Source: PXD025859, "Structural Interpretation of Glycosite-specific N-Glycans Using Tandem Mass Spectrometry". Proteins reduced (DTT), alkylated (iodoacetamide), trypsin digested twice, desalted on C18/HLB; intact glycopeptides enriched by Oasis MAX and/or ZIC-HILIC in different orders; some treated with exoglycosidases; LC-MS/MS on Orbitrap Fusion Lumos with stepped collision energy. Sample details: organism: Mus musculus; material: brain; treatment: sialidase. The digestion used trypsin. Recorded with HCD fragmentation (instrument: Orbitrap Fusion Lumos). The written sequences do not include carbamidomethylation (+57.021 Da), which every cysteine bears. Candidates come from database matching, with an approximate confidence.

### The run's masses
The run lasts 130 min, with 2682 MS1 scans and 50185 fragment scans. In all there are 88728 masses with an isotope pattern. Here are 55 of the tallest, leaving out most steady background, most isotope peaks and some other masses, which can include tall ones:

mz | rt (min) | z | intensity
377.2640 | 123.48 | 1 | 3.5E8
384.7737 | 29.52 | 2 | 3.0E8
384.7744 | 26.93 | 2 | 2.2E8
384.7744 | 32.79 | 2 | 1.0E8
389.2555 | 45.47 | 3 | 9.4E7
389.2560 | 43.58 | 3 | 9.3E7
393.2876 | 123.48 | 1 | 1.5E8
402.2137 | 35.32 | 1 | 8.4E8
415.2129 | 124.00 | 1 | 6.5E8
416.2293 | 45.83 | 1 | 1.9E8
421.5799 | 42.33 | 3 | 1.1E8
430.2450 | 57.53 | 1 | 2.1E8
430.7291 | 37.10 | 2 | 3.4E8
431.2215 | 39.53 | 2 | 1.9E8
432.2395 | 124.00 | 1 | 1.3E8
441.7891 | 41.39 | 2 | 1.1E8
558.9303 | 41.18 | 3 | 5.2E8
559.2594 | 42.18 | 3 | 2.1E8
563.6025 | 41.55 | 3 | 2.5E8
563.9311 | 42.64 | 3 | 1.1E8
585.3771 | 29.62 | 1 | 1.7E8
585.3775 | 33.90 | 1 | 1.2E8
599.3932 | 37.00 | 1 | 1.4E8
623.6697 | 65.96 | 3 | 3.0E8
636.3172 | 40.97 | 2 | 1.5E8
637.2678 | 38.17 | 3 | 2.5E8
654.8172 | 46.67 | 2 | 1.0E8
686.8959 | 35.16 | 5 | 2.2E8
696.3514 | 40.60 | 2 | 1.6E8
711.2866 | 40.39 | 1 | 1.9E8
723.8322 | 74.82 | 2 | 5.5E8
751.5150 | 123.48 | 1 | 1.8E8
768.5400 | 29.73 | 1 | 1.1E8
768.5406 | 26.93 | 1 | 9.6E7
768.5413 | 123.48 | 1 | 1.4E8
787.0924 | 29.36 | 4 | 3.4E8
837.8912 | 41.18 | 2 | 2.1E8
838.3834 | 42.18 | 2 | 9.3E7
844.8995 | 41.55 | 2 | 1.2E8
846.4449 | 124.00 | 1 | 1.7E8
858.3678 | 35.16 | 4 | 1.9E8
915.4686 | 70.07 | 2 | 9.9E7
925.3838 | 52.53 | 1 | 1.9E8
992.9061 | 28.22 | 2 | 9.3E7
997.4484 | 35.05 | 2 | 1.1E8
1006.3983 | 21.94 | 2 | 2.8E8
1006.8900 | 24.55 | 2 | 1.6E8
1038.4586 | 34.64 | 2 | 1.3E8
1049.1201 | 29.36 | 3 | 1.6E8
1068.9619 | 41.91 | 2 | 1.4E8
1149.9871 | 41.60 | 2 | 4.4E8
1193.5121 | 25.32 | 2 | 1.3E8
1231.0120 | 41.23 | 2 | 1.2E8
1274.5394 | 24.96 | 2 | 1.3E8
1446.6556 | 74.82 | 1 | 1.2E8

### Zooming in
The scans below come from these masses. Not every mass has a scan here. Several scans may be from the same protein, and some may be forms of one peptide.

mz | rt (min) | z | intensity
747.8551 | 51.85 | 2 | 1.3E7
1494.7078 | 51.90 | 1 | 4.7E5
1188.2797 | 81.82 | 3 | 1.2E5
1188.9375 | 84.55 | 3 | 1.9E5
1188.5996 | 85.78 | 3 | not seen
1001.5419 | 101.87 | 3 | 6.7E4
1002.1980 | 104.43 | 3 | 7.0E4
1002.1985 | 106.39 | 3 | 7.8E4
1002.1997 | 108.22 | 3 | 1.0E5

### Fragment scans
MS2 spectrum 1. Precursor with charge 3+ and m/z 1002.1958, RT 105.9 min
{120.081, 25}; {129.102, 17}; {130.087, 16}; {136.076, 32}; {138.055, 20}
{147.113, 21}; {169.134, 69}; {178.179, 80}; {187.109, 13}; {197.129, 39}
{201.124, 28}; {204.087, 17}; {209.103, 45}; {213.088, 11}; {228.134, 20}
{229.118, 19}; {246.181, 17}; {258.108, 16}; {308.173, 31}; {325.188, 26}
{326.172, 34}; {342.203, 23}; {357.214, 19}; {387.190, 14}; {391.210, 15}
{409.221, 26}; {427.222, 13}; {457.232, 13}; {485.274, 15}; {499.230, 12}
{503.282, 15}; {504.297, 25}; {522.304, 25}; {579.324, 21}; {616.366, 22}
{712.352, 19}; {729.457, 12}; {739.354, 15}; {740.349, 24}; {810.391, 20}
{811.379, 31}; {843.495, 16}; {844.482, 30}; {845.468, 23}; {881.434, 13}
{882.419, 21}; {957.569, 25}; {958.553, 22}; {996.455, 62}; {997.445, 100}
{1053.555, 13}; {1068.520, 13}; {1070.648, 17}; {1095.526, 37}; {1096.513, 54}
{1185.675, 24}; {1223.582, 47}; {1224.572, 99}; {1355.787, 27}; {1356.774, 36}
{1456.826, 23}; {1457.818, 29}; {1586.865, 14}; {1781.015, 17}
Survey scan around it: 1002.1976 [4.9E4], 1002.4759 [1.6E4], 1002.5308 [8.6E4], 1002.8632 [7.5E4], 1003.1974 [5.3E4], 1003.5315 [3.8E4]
Proposed sequence: AHVTLGCAADVQ(deam)PVQTGLDLLDILQQ(deam)VK (less likely); or AHVTLGCAADVQ(deam)PVQTGLDLLDILQ(deam)QVK (less likely); or AHVTLGCAADVQPVQTGLDLLDILQQ(deam)VK at M+1 (less likely); or AHVTLGCAADVQPVQ(deam)TGLDLLDILQQ(deam)VK (less likely)
Identified fragments under the best match: {"1224.572": "b12+", "169.134": "internal-PV-CO", "996.455": "b10+", "209.103": "b2+", "197.129": "internal-PV", "1095.526": "b11+", "326.172": "internal-VQ(deam)P", "308.173": "b3+", "844.482": "y7+", "1457.818": "y13+ iso1", "201.124": "internal-VT", "1355.787": "y12+", "409.221": "b4+", "325.188": "internal-PVQ", "522.304": "b5+", "957.569": "y8+", "504.297": "b5-H2O+", "1185.675": "y10+", "1456.826": "y13+", "342.203": "internal-LDL", "616.366": "y5+", "147.113": "y1+", "579.324": "b6+", "228.134": "internal-VQ", "810.391": "b8+", "357.214": "y3-H2O+", "229.118": "internal-VQ(deam)", "246.181": "y2+", "129.102": "y1-H2O+", "1070.648": "y9+", "1781.015": "y16+", "130.087": "y1-NH3+", "258.108": "internal-QQ(deam)", "503.282": "y4+", "391.210": "b4-H2O+", "739.354": "b7+", "485.274": "y4-H2O+", "387.190": "internal-TGLD", "1053.555": "y19-H2O++", "457.232": "internal-DLLD", "881.434": "b9+", "729.457": "y6+"}

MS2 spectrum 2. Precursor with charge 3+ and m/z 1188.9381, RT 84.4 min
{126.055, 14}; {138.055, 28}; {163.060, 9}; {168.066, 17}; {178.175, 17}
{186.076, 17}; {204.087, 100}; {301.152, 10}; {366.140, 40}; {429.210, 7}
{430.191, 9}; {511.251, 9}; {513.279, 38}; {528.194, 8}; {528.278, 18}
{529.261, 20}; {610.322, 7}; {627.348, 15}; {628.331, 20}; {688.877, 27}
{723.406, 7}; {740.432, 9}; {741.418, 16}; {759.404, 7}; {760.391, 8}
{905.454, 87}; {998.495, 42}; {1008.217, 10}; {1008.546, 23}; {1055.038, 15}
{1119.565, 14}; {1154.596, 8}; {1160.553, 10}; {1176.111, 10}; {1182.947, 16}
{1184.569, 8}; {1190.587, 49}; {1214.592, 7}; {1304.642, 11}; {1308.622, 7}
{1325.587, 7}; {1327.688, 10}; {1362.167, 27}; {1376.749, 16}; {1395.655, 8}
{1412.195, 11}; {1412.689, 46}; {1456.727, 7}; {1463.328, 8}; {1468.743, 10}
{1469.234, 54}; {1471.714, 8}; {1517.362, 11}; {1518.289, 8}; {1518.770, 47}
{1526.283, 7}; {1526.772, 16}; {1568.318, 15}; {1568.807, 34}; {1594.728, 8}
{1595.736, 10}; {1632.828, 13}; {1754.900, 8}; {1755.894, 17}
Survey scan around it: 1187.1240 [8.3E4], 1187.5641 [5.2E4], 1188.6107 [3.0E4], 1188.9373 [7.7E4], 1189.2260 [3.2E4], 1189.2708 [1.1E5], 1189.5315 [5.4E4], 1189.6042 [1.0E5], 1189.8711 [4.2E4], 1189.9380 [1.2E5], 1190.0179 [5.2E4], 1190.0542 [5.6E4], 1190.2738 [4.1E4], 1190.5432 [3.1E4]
Proposed sequence: TAGAQ(deam)VVLTDQELQ(deam)LWPSDLDKPSASEGLPPGSR (highly likely)
Identified fragments: {"905.454": "y18++", "1469.234": "y27++", "1518.770": "y28++", "1412.689": "y26++", "998.495": "y19++", "513.279": "y5+", "1568.807": "y29++ iso1", "1362.167": "y25++", "529.261": "b6+", "628.331": "b7+", "1755.894": "b16+", "1182.947": "parent-H2O+++", "1526.772": "b29++", "741.418": "b8+", "1055.038": "y20++", "1568.318": "y29++", "1119.565": "y21++", "1632.828": "y30++", "1304.642": "y24++", "301.152": "b4+", "1176.111": "y22++", "1327.688": "b13+", "511.251": "b6-H2O+", "430.191": "b5+", "1154.596": "y12+", "1456.727": "b14+", "610.322": "b7-H2O+", "1214.592": "b12+", "723.406": "b8-H2O+"}

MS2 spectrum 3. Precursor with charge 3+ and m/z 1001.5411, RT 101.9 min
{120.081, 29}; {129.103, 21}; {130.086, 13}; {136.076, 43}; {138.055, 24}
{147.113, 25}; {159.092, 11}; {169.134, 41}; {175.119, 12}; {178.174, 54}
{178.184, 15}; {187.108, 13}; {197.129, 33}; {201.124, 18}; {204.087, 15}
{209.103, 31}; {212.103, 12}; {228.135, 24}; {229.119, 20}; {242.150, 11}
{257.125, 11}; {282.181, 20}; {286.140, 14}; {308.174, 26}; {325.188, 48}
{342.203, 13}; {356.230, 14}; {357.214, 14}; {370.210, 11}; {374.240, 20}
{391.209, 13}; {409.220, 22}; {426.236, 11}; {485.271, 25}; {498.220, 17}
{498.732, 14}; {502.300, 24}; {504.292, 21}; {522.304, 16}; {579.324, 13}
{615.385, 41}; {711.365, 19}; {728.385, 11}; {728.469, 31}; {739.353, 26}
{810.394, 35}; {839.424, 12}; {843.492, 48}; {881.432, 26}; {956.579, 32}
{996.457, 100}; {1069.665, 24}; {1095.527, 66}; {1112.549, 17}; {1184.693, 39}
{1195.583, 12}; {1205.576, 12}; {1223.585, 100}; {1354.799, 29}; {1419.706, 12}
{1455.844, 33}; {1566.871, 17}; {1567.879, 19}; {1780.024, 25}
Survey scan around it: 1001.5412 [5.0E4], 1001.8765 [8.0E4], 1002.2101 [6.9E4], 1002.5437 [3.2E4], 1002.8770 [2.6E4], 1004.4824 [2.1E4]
Proposed sequence: AHVTLGCAADVQPVQTGLDLLDILQQVK (almost certain)
Identified fragments: {"996.457": "b10+", "1223.585": "b12+", "1095.527": "b11+", "843.492": "y7+", "325.188": "internal-VQP", "169.134": "internal-PV-CO", "615.385": "y5+", "1184.693": "y10+", "810.394": "b8+", "1455.844": "y13+", "197.129": "internal-PV", "956.579": "y8+", "728.469": "y6+", "209.103": "b2+", "1354.799": "y12+", "739.353": "b7+", "308.174": "b3+", "881.432": "b9+", "1780.024": "y16+", "147.113": "y1+", "485.271": "y4-NH3+", "502.300": "y4+", "228.135": "internal-VQ", "1069.665": "y9+", "409.220": "b4+", "504.292": "b5-H2O+", "129.103": "y1-H2O+", "374.240": "y3+", "229.119": "internal-LD", "1567.879": "y14-NH3+ iso1", "711.365": "a7+", "201.124": "internal-VT", "1566.871": "y14-NH3+", "522.304": "b5+", "357.214": "y3-NH3+", "498.732": "b10++", "286.140": "internal-ADV", "356.230": "y3-H2O+", "130.086": "y1-NH3+", "342.203": "internal-LDL", "579.324": "b6+", "391.209": "b4-H2O+", "1195.583": "a12+", "1419.706": "b14+", "1205.576": "b12-H2O+", "370.210": "internal-LQQ", "242.150": "internal-LQ", "426.236": "internal-PVQT", "257.125": "internal-QQ"}

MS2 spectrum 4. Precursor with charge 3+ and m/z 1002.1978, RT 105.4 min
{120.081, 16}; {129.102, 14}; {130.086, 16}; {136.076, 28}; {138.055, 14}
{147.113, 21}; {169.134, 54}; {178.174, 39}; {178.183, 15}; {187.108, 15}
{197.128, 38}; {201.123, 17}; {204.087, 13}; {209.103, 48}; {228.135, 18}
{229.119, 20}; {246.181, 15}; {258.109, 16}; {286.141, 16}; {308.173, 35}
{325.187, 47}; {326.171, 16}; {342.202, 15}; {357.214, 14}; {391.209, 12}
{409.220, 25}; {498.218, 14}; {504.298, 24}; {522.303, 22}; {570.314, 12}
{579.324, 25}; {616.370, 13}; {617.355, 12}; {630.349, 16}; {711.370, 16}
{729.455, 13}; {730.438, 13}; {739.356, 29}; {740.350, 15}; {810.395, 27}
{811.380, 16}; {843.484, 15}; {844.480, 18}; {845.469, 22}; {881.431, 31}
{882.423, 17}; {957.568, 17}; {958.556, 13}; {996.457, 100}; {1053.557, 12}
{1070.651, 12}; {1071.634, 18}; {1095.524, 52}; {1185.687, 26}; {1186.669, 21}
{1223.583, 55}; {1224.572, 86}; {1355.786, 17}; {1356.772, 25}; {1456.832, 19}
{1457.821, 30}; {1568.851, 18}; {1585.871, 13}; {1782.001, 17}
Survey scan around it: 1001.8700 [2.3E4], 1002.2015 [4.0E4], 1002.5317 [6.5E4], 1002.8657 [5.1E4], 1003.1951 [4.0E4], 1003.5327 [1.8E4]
Proposed sequence: AHVTLGCAADVQPVQ(deam)TGLDLLDILQQ(deam)VK (about even); or AHVTLGCAADVQPVQTGLDLLDILQ(deam)Q(deam)VK (less likely); or AHVTLGCAADVQPVQ(deam)TGLDLLDILQ(deam)QVK (less likely)
The peaks do not settle the modification site.
Identified fragments under the best match: {"996.457": "b10+", "1223.583": "b12+", "169.134": "internal-PV-CO", "1095.524": "b11+", "209.103": "b2+", "325.187": "internal-VQP", "197.128": "internal-PV", "308.173": "b3+", "881.431": "b9+", "739.356": "b7+", "810.395": "b8+", "1185.687": "y10+", "409.220": "b4+", "579.324": "b6+", "504.298": "b5-H2O+", "522.303": "b5+", "147.113": "y1+", "229.119": "internal-VQ(deam)", "1456.832": "y13+", "1568.851": "y14-NH3+", "228.135": "internal-VQ", "844.480": "y7+", "1782.001": "y16+", "201.123": "internal-VT", "957.568": "y8+", "1355.786": "y12+", "326.171": "internal-PVQ(deam)", "286.141": "internal-ADV", "258.109": "internal-QQ(deam)", "130.086": "y1-NH3+", "246.181": "y2+", "342.202": "internal-LDL", "357.214": "y3-H2O+", "129.102": "y1-H2O+", "1585.871": "y14+", "729.455": "y6+", "616.370": "y5+", "391.209": "b4-H2O+", "1053.557": "y19-H2O++", "1070.651": "y9+"}

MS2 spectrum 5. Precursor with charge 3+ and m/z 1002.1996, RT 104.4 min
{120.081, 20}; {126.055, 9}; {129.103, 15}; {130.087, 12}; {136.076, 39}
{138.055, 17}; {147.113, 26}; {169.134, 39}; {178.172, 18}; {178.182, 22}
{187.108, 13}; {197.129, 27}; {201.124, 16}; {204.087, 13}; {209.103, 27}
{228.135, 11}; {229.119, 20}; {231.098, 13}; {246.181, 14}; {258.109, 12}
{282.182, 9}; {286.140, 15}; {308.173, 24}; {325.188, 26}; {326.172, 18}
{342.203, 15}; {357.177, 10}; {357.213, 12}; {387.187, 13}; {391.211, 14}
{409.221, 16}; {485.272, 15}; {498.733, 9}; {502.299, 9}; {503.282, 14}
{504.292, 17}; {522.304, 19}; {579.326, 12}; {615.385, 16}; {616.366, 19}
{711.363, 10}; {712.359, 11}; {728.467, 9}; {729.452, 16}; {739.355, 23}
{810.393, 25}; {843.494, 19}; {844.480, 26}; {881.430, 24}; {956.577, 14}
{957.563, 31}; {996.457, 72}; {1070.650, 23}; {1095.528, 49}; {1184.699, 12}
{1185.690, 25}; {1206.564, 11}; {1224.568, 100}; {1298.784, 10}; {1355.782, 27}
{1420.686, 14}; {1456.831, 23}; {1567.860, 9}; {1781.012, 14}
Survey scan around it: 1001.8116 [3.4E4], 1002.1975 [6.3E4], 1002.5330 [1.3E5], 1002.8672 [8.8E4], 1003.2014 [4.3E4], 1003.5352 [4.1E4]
Relative to scan 3, this peptide measures about 1.98 Da heavier. Recurring here: scan 3's b6+, b7+, b8+, b9+, b10+, b10++, b11+ and y1+.
Proposed sequence: AHVTLGCAADVQ(deam)PVQTGLDLLDILQQ(deam)VK (more likely than not); or AHVTLGCAADVQ(deam)PVQTGLDLLDILQ(deam)QVK (less likely)
The peaks do not settle the modification site.
Identified fragments under the best match: {"1224.568": "b12+", "996.457": "b10+", "1095.528": "b11+", "169.134": "internal-PV-CO", "957.563": "y8+", "197.129": "internal-PV", "1355.782": "y12+", "209.103": "b2+", "844.480": "y7+", "325.188": "internal-PVQ", "147.113": "y1+", "810.393": "b8+", "308.173": "b3+", "881.430": "b9+", "1456.831": "y13+", "739.355": "b7+", "1070.650": "y9+", "229.119": "internal-VQ(deam)", "616.366": "y5+", "522.304": "b5+", "326.172": "internal-VQ(deam)P", "504.292": "b5-H2O+", "201.124": "internal-VT", "409.221": "b4+", "729.452": "y6+", "129.103": "y1-H2O+", "342.203": "internal-LDL", "485.272": "y4-H2O+", "286.140": "internal-ADV", "1781.012": "y16+", "1420.686": "b14+", "503.282": "y4+", "246.181": "y2+", "391.211": "b4-H2O+", "387.187": "internal-TGLD", "579.326": "b6+", "258.109": "internal-QQ(deam)", "130.087": "y1-NH3+", "357.213": "y3-H2O+", "228.135": "internal-VQ", "1206.564": "b12-H2O+", "711.363": "a7+", "357.177": "internal-QQ(deam)V", "1567.860": "y14-NH3+", "498.733": "b10++"}

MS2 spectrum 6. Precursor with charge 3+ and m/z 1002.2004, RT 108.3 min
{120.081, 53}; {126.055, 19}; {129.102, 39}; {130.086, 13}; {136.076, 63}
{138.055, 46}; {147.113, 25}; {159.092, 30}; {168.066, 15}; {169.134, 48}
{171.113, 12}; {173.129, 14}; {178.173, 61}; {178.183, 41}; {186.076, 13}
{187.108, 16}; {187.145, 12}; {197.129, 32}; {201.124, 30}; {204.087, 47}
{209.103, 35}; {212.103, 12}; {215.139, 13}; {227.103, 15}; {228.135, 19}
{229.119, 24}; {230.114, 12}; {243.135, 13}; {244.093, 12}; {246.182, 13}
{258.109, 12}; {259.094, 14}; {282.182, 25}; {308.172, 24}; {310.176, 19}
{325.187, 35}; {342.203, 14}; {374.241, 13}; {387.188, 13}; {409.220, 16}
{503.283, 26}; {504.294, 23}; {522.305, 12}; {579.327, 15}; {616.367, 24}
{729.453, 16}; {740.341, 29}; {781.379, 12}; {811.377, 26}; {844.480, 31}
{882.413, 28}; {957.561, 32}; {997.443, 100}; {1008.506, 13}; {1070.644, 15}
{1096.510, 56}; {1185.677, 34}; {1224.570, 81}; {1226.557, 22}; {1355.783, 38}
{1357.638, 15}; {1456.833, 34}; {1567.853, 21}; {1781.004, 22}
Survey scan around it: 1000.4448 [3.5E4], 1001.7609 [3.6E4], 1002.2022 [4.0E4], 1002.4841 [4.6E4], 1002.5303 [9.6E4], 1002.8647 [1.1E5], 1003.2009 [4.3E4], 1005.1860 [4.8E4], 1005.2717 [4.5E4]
Proposed sequence: no peptide assigned

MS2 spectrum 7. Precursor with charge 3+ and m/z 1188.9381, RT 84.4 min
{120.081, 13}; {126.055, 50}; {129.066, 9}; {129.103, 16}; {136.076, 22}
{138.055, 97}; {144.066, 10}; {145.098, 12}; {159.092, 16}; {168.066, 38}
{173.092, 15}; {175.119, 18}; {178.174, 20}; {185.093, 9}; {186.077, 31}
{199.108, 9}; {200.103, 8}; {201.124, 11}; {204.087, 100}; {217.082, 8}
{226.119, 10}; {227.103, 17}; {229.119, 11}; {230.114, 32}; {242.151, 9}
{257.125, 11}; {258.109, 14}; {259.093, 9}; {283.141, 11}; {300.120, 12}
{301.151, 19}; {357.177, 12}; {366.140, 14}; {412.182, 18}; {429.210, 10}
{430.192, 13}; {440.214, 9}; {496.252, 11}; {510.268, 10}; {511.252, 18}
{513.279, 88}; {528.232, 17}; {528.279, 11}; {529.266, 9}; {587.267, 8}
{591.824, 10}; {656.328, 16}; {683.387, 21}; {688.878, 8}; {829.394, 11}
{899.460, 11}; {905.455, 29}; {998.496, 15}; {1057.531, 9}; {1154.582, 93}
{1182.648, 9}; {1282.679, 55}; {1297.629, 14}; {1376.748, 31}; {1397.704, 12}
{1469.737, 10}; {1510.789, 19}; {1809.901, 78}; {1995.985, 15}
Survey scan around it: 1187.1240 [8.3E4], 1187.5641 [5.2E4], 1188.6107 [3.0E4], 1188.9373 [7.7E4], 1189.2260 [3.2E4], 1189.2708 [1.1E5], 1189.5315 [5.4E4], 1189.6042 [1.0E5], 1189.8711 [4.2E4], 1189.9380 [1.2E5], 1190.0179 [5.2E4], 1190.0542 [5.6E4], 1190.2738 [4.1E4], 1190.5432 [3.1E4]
Proposed sequence: TAGAQVVLTDQ(deam)ELQLWPSDLDKPSASEGLPPGSR at M+1 (more likely than not); or TAGAQVVLTDQ(deam)ELQ(deam)LWPSDLDKPSASEGLPPGSR (less likely); or TAGAQ(deam)VVLTDQELQLWPSDLDKPSASEGLPPGSR at M+1 (less likely)
Identified fragments under the best match: {"1154.582": "y12+", "513.279": "y5+", "1809.901": "y18+", "1282.679": "y13+", "230.114": "b3+", "905.455": "y18++", "683.387": "y7+", "301.151": "b4+", "1510.789": "y15+", "511.252": "b6-NH3+", "412.182": "b5-NH3+", "175.119": "y1+", "528.232": "internal-PSDLD", "656.328": "internal-PSDLDK", "159.092": "W immonium", "173.092": "b2+", "998.496": "y19++", "1995.985": "y19+", "1397.704": "y14+", "145.098": "a2+", "300.120": "internal-PSD", "528.279": "b6+", "496.252": "y5-NH3+", "201.124": "internal-DL-CO", "257.125": "internal-GAQ", "283.141": "b4-H2O+", "899.460": "y9+", "229.119": "internal-DL", "510.268": "b6-H2O+", "429.210": "b5+", "529.266": "y11++", "185.093": "internal-PS", "1057.531": "y11+", "242.151": "internal-LQ", "259.093": "internal-Q(deam)E", "129.066": "internal-AG", "200.103": "y4-NH3++", "217.082": "internal-TD"}

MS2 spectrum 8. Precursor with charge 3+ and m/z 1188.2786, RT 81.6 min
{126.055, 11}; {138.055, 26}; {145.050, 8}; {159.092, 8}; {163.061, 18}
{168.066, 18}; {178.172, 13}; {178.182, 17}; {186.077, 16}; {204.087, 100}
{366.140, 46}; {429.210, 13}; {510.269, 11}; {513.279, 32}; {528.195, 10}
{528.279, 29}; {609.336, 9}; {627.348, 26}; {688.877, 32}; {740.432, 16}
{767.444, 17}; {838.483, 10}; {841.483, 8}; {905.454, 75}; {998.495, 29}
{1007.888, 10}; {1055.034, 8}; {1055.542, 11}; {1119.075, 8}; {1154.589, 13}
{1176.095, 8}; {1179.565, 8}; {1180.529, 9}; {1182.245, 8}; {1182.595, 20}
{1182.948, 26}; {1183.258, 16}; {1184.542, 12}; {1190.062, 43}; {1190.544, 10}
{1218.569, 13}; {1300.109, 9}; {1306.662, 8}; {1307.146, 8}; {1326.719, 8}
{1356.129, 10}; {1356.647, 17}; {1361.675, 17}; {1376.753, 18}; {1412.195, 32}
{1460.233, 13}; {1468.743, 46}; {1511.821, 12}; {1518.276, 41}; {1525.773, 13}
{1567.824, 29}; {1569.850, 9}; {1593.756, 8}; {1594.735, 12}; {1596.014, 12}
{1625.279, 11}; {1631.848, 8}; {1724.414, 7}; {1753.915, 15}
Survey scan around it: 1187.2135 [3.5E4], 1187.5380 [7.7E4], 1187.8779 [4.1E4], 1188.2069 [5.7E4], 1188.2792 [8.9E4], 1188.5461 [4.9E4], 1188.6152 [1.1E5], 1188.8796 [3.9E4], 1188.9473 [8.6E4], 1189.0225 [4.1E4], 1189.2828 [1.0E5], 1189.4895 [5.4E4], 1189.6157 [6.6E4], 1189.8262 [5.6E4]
Compared with scan 2, this peptide measures about 1.98 Da lighter. Recurring here: scan 2's y5+, y12+, y18++, y19++ and y20++. Shifted by that mass, divided by the ion's charge: that scan's b16+ to 1753.915, b29++ to 1525.773, y30++ to 1631.848.
Proposed sequence: TAGAQVVLTDQELQLWPSDLDKPSASEGLPPGSR (highly likely)
Identified fragments: {"905.454": "y18++", "1468.743": "y27++", "1518.276": "y28++", "1412.195": "y26++", "513.279": "y5+", "998.495": "y19++", "1567.824": "b15+", "528.279": "b6+", "627.348": "b7+", "1182.595": "parent-NH3+++", "1361.675": "y25++", "740.432": "b8+", "1753.915": "b16+", "1525.773": "b29++", "1460.233": "b28-H2O++", "1154.589": "y12+", "429.210": "b5+", "510.269": "b6-H2O+", "1055.542": "y20++ iso1", "609.336": "b7-H2O+", "159.092": "W immonium", "1119.075": "y21++", "1631.848": "y30++", "1055.034": "y20++", "841.483": "b9+"}

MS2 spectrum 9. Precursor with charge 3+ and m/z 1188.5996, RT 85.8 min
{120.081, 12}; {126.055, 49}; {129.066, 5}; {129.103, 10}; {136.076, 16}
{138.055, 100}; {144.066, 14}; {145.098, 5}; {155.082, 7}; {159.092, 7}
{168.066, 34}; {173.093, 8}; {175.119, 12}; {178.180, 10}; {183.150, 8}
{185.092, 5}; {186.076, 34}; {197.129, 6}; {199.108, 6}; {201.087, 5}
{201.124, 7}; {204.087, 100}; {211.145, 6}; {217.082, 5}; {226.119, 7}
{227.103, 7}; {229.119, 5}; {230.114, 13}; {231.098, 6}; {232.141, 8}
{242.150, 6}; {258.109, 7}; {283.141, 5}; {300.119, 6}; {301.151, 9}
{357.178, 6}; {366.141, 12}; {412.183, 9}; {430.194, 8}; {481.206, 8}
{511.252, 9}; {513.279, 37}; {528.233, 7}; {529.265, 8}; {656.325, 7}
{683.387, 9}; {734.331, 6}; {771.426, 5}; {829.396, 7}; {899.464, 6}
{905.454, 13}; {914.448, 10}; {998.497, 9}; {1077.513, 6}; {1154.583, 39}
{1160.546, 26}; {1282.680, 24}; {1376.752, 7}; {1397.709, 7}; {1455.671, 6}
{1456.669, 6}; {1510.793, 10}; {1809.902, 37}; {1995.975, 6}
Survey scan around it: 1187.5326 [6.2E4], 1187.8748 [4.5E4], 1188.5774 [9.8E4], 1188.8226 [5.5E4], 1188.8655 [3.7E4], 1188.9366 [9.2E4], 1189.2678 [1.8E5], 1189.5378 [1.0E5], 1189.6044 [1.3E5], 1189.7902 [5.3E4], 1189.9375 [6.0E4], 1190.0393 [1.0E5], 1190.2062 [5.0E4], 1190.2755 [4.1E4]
Relative to scan 2, this peptide measures about 1.02 Da lighter. The peaks in common include that scan's b4+, b5+, b6+, y5+, y12+, y18++ and y19++.
Proposed sequence: TAGAQ(deam)VVLTDQELQLWPSDLDKPSASEGLPPGSR (highly likely)
Identified fragments: {"1154.583": "y12+", "1809.902": "y18+", "513.279": "y5+", "1282.680": "y13+", "230.114": "b3+", "905.454": "y18++", "175.119": "y1+", "1510.793": "y15+", "998.497": "y19++", "412.183": "b5-H2O+", "301.151": "b4+", "683.387": "y7+", "511.252": "b6-H2O+", "173.093": "b2+", "430.194": "b5+", "529.265": "b6+", "656.325": "internal-PSDLDK", "258.109": "internal-GAQ(deam)", "159.092": "W immonium", "528.233": "internal-PSDLD", "155.082": "b2-H2O+", "1397.709": "y14+", "357.178": "internal-GAQ(deam)V", "1995.975": "y19+", "300.119": "internal-PSD", "899.464": "y9+", "145.098": "a2+", "283.141": "b4-H2O+"}

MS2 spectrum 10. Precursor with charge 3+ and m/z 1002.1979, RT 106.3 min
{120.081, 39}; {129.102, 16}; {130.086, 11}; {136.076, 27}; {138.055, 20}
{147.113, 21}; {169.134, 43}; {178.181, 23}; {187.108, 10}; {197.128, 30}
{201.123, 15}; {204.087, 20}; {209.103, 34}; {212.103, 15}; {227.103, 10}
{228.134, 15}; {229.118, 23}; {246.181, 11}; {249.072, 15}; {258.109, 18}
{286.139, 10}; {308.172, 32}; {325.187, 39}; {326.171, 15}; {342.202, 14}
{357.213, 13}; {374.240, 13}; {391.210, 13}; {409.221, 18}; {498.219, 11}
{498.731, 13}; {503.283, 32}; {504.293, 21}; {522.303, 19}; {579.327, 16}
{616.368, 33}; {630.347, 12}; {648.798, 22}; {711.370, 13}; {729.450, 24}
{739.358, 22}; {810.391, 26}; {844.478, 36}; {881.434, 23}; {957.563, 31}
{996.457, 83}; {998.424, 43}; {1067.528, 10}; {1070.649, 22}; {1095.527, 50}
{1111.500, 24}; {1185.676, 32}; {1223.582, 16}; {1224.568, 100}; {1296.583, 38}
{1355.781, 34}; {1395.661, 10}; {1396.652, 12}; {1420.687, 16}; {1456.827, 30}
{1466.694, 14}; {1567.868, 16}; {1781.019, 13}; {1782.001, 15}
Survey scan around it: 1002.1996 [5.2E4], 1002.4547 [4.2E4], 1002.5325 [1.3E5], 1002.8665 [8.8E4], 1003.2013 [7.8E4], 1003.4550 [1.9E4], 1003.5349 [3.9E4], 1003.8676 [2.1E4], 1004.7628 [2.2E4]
Against scan 3, this peptide measures about 1.97 Da heavier. Shared peaks include scan 3's b7+, b8+, b9+, b10+, b10++, b11+, y1+ and y3+.
Proposed sequence: AHVTLGCAADVQ(deam)PVQTGLDLLDILQ(deam)QVK (highly likely)
Identified fragments: {"1224.568": "b12+", "996.457": "b10+", "1095.527": "b11+", "169.134": "internal-PV-CO", "325.187": "internal-PVQ", "844.478": "y7+", "1355.781": "y12+", "209.103": "b2+", "616.368": "y5+", "308.172": "b3+", "1185.676": "y10+", "503.283": "y4+", "957.563": "y8+", "197.128": "internal-PV", "1456.827": "y13+", "810.391": "b8+", "729.450": "y6+", "229.118": "internal-VQ(deam)", "881.434": "b9+", "739.358": "b7+", "1070.649": "y9+", "504.293": "b5-H2O+", "147.113": "y1+", "522.303": "b5+", "258.109": "internal-Q(deam)Q", "409.221": "b4+", "1567.868": "y14-NH3+", "129.102": "y1-H2O+", "579.327": "b6+", "1420.687": "b14+", "326.171": "internal-VQ(deam)P", "201.123": "internal-VT", "228.134": "internal-VQ", "342.202": "internal-LDL", "391.210": "b4-H2O+", "374.240": "y3+", "1781.019": "y16+", "498.731": "b10++", "357.213": "y3-NH3+", "246.181": "y2+", "130.086": "y1-NH3+", "227.103": "internal-Q(deam)P", "286.139": "internal-ADV", "1067.528": "a11+"}

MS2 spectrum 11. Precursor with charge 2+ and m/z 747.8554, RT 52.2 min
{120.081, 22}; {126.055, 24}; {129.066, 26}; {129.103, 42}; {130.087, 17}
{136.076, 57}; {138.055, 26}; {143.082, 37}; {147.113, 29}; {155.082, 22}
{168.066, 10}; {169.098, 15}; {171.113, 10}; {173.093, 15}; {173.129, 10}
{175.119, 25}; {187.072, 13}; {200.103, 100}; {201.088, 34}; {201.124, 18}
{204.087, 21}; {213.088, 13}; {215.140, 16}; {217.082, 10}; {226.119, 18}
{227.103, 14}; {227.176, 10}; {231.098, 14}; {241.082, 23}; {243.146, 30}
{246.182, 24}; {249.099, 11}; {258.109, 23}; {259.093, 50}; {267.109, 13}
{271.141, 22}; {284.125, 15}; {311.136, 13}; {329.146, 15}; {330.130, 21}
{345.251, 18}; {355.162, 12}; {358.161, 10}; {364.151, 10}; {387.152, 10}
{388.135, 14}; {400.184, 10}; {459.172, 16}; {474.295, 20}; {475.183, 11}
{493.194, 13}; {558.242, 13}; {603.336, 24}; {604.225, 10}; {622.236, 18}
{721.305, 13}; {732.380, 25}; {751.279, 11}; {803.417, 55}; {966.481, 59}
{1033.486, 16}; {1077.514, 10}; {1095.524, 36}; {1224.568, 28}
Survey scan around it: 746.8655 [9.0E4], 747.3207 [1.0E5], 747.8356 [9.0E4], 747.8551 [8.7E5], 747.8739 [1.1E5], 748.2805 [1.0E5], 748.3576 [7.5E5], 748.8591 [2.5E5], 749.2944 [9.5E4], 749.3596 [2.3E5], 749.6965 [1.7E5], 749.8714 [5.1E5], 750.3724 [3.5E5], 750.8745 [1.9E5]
Proposed sequence: AAGAEEYAQ(deam)Q(deam)EVVK (almost certain)
Identified fragments: {"200.103": "b3+", "966.481": "y8+", "136.076": "Y immonium", "803.417": "y7+", "259.093": "internal-EE", "129.103": "y1-H2O+", "143.082": "b2+", "1095.524": "y9+", "201.088": "internal-AE", "243.146": "a4+", "147.113": "y1+", "1224.568": "y10+", "129.066": "internal-AG", "732.380": "y6+", "246.182": "y2+", "603.336": "y5+", "241.082": "internal-EE-H2O", "258.109": "internal-GAE", "271.141": "b4+", "330.130": "internal-AEE", "474.295": "y4+", "345.251": "y3+", "130.087": "y1-NH3+", "459.172": "internal-AQ(deam)Q(deam)E", "329.146": "internal-AGAE", "173.093": "internal-AE-CO", "231.098": "internal-EE-CO", "388.135": "internal-Q(deam)Q(deam)E", "493.194": "internal-AEEY", "358.161": "internal-Q(deam)EV", "364.151": "internal-EYA", "387.152": "internal-GAEE", "400.184": "b5+", "1077.514": "y9-H2O+"}

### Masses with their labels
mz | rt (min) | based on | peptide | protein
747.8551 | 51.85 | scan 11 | AAGAEEYAQ(deam)Q(deam)EVVK | Cnp
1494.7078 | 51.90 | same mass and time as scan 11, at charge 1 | AAGAEEYAQ(deam)Q(deam)EVVK | Cnp
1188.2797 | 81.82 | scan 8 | TAGAQVVLTDQELQLWPSDLDKPSASEGLPPGSR | Cnp
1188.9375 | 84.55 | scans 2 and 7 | TAGAQ(deam)VVLTDQELQ(deam)LWPSDLDKPSASEGLPPGSR | Cnp
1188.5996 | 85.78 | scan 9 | TAGAQ(deam)VVLTDQELQLWPSDLDKPSASEGLPPGSR | Cnp
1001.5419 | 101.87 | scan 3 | AHVTLGCAADVQPVQTGLDLLDILQQVK | Cnp
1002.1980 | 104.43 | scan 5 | AHVTLGCAADVQ(deam)PVQTGLDLLDILQQ(deam)VK (site uncertain) | Cnp
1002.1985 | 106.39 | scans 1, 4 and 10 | AHVTLGCAADVQ(deam)PVQTGLDLLDILQ(deam)QVK | Cnp
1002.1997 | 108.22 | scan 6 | unknown | -

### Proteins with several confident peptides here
- Scans 1, 2, 3, 4, 5, 7, 8, 9, 10 and 11: 3 peptides of 2',3'-cyclic-nucleotide 3'-phosphodiesterase (Cnp, P16330). These scans cover residues 261-274 and 294-355 of its 420 residues.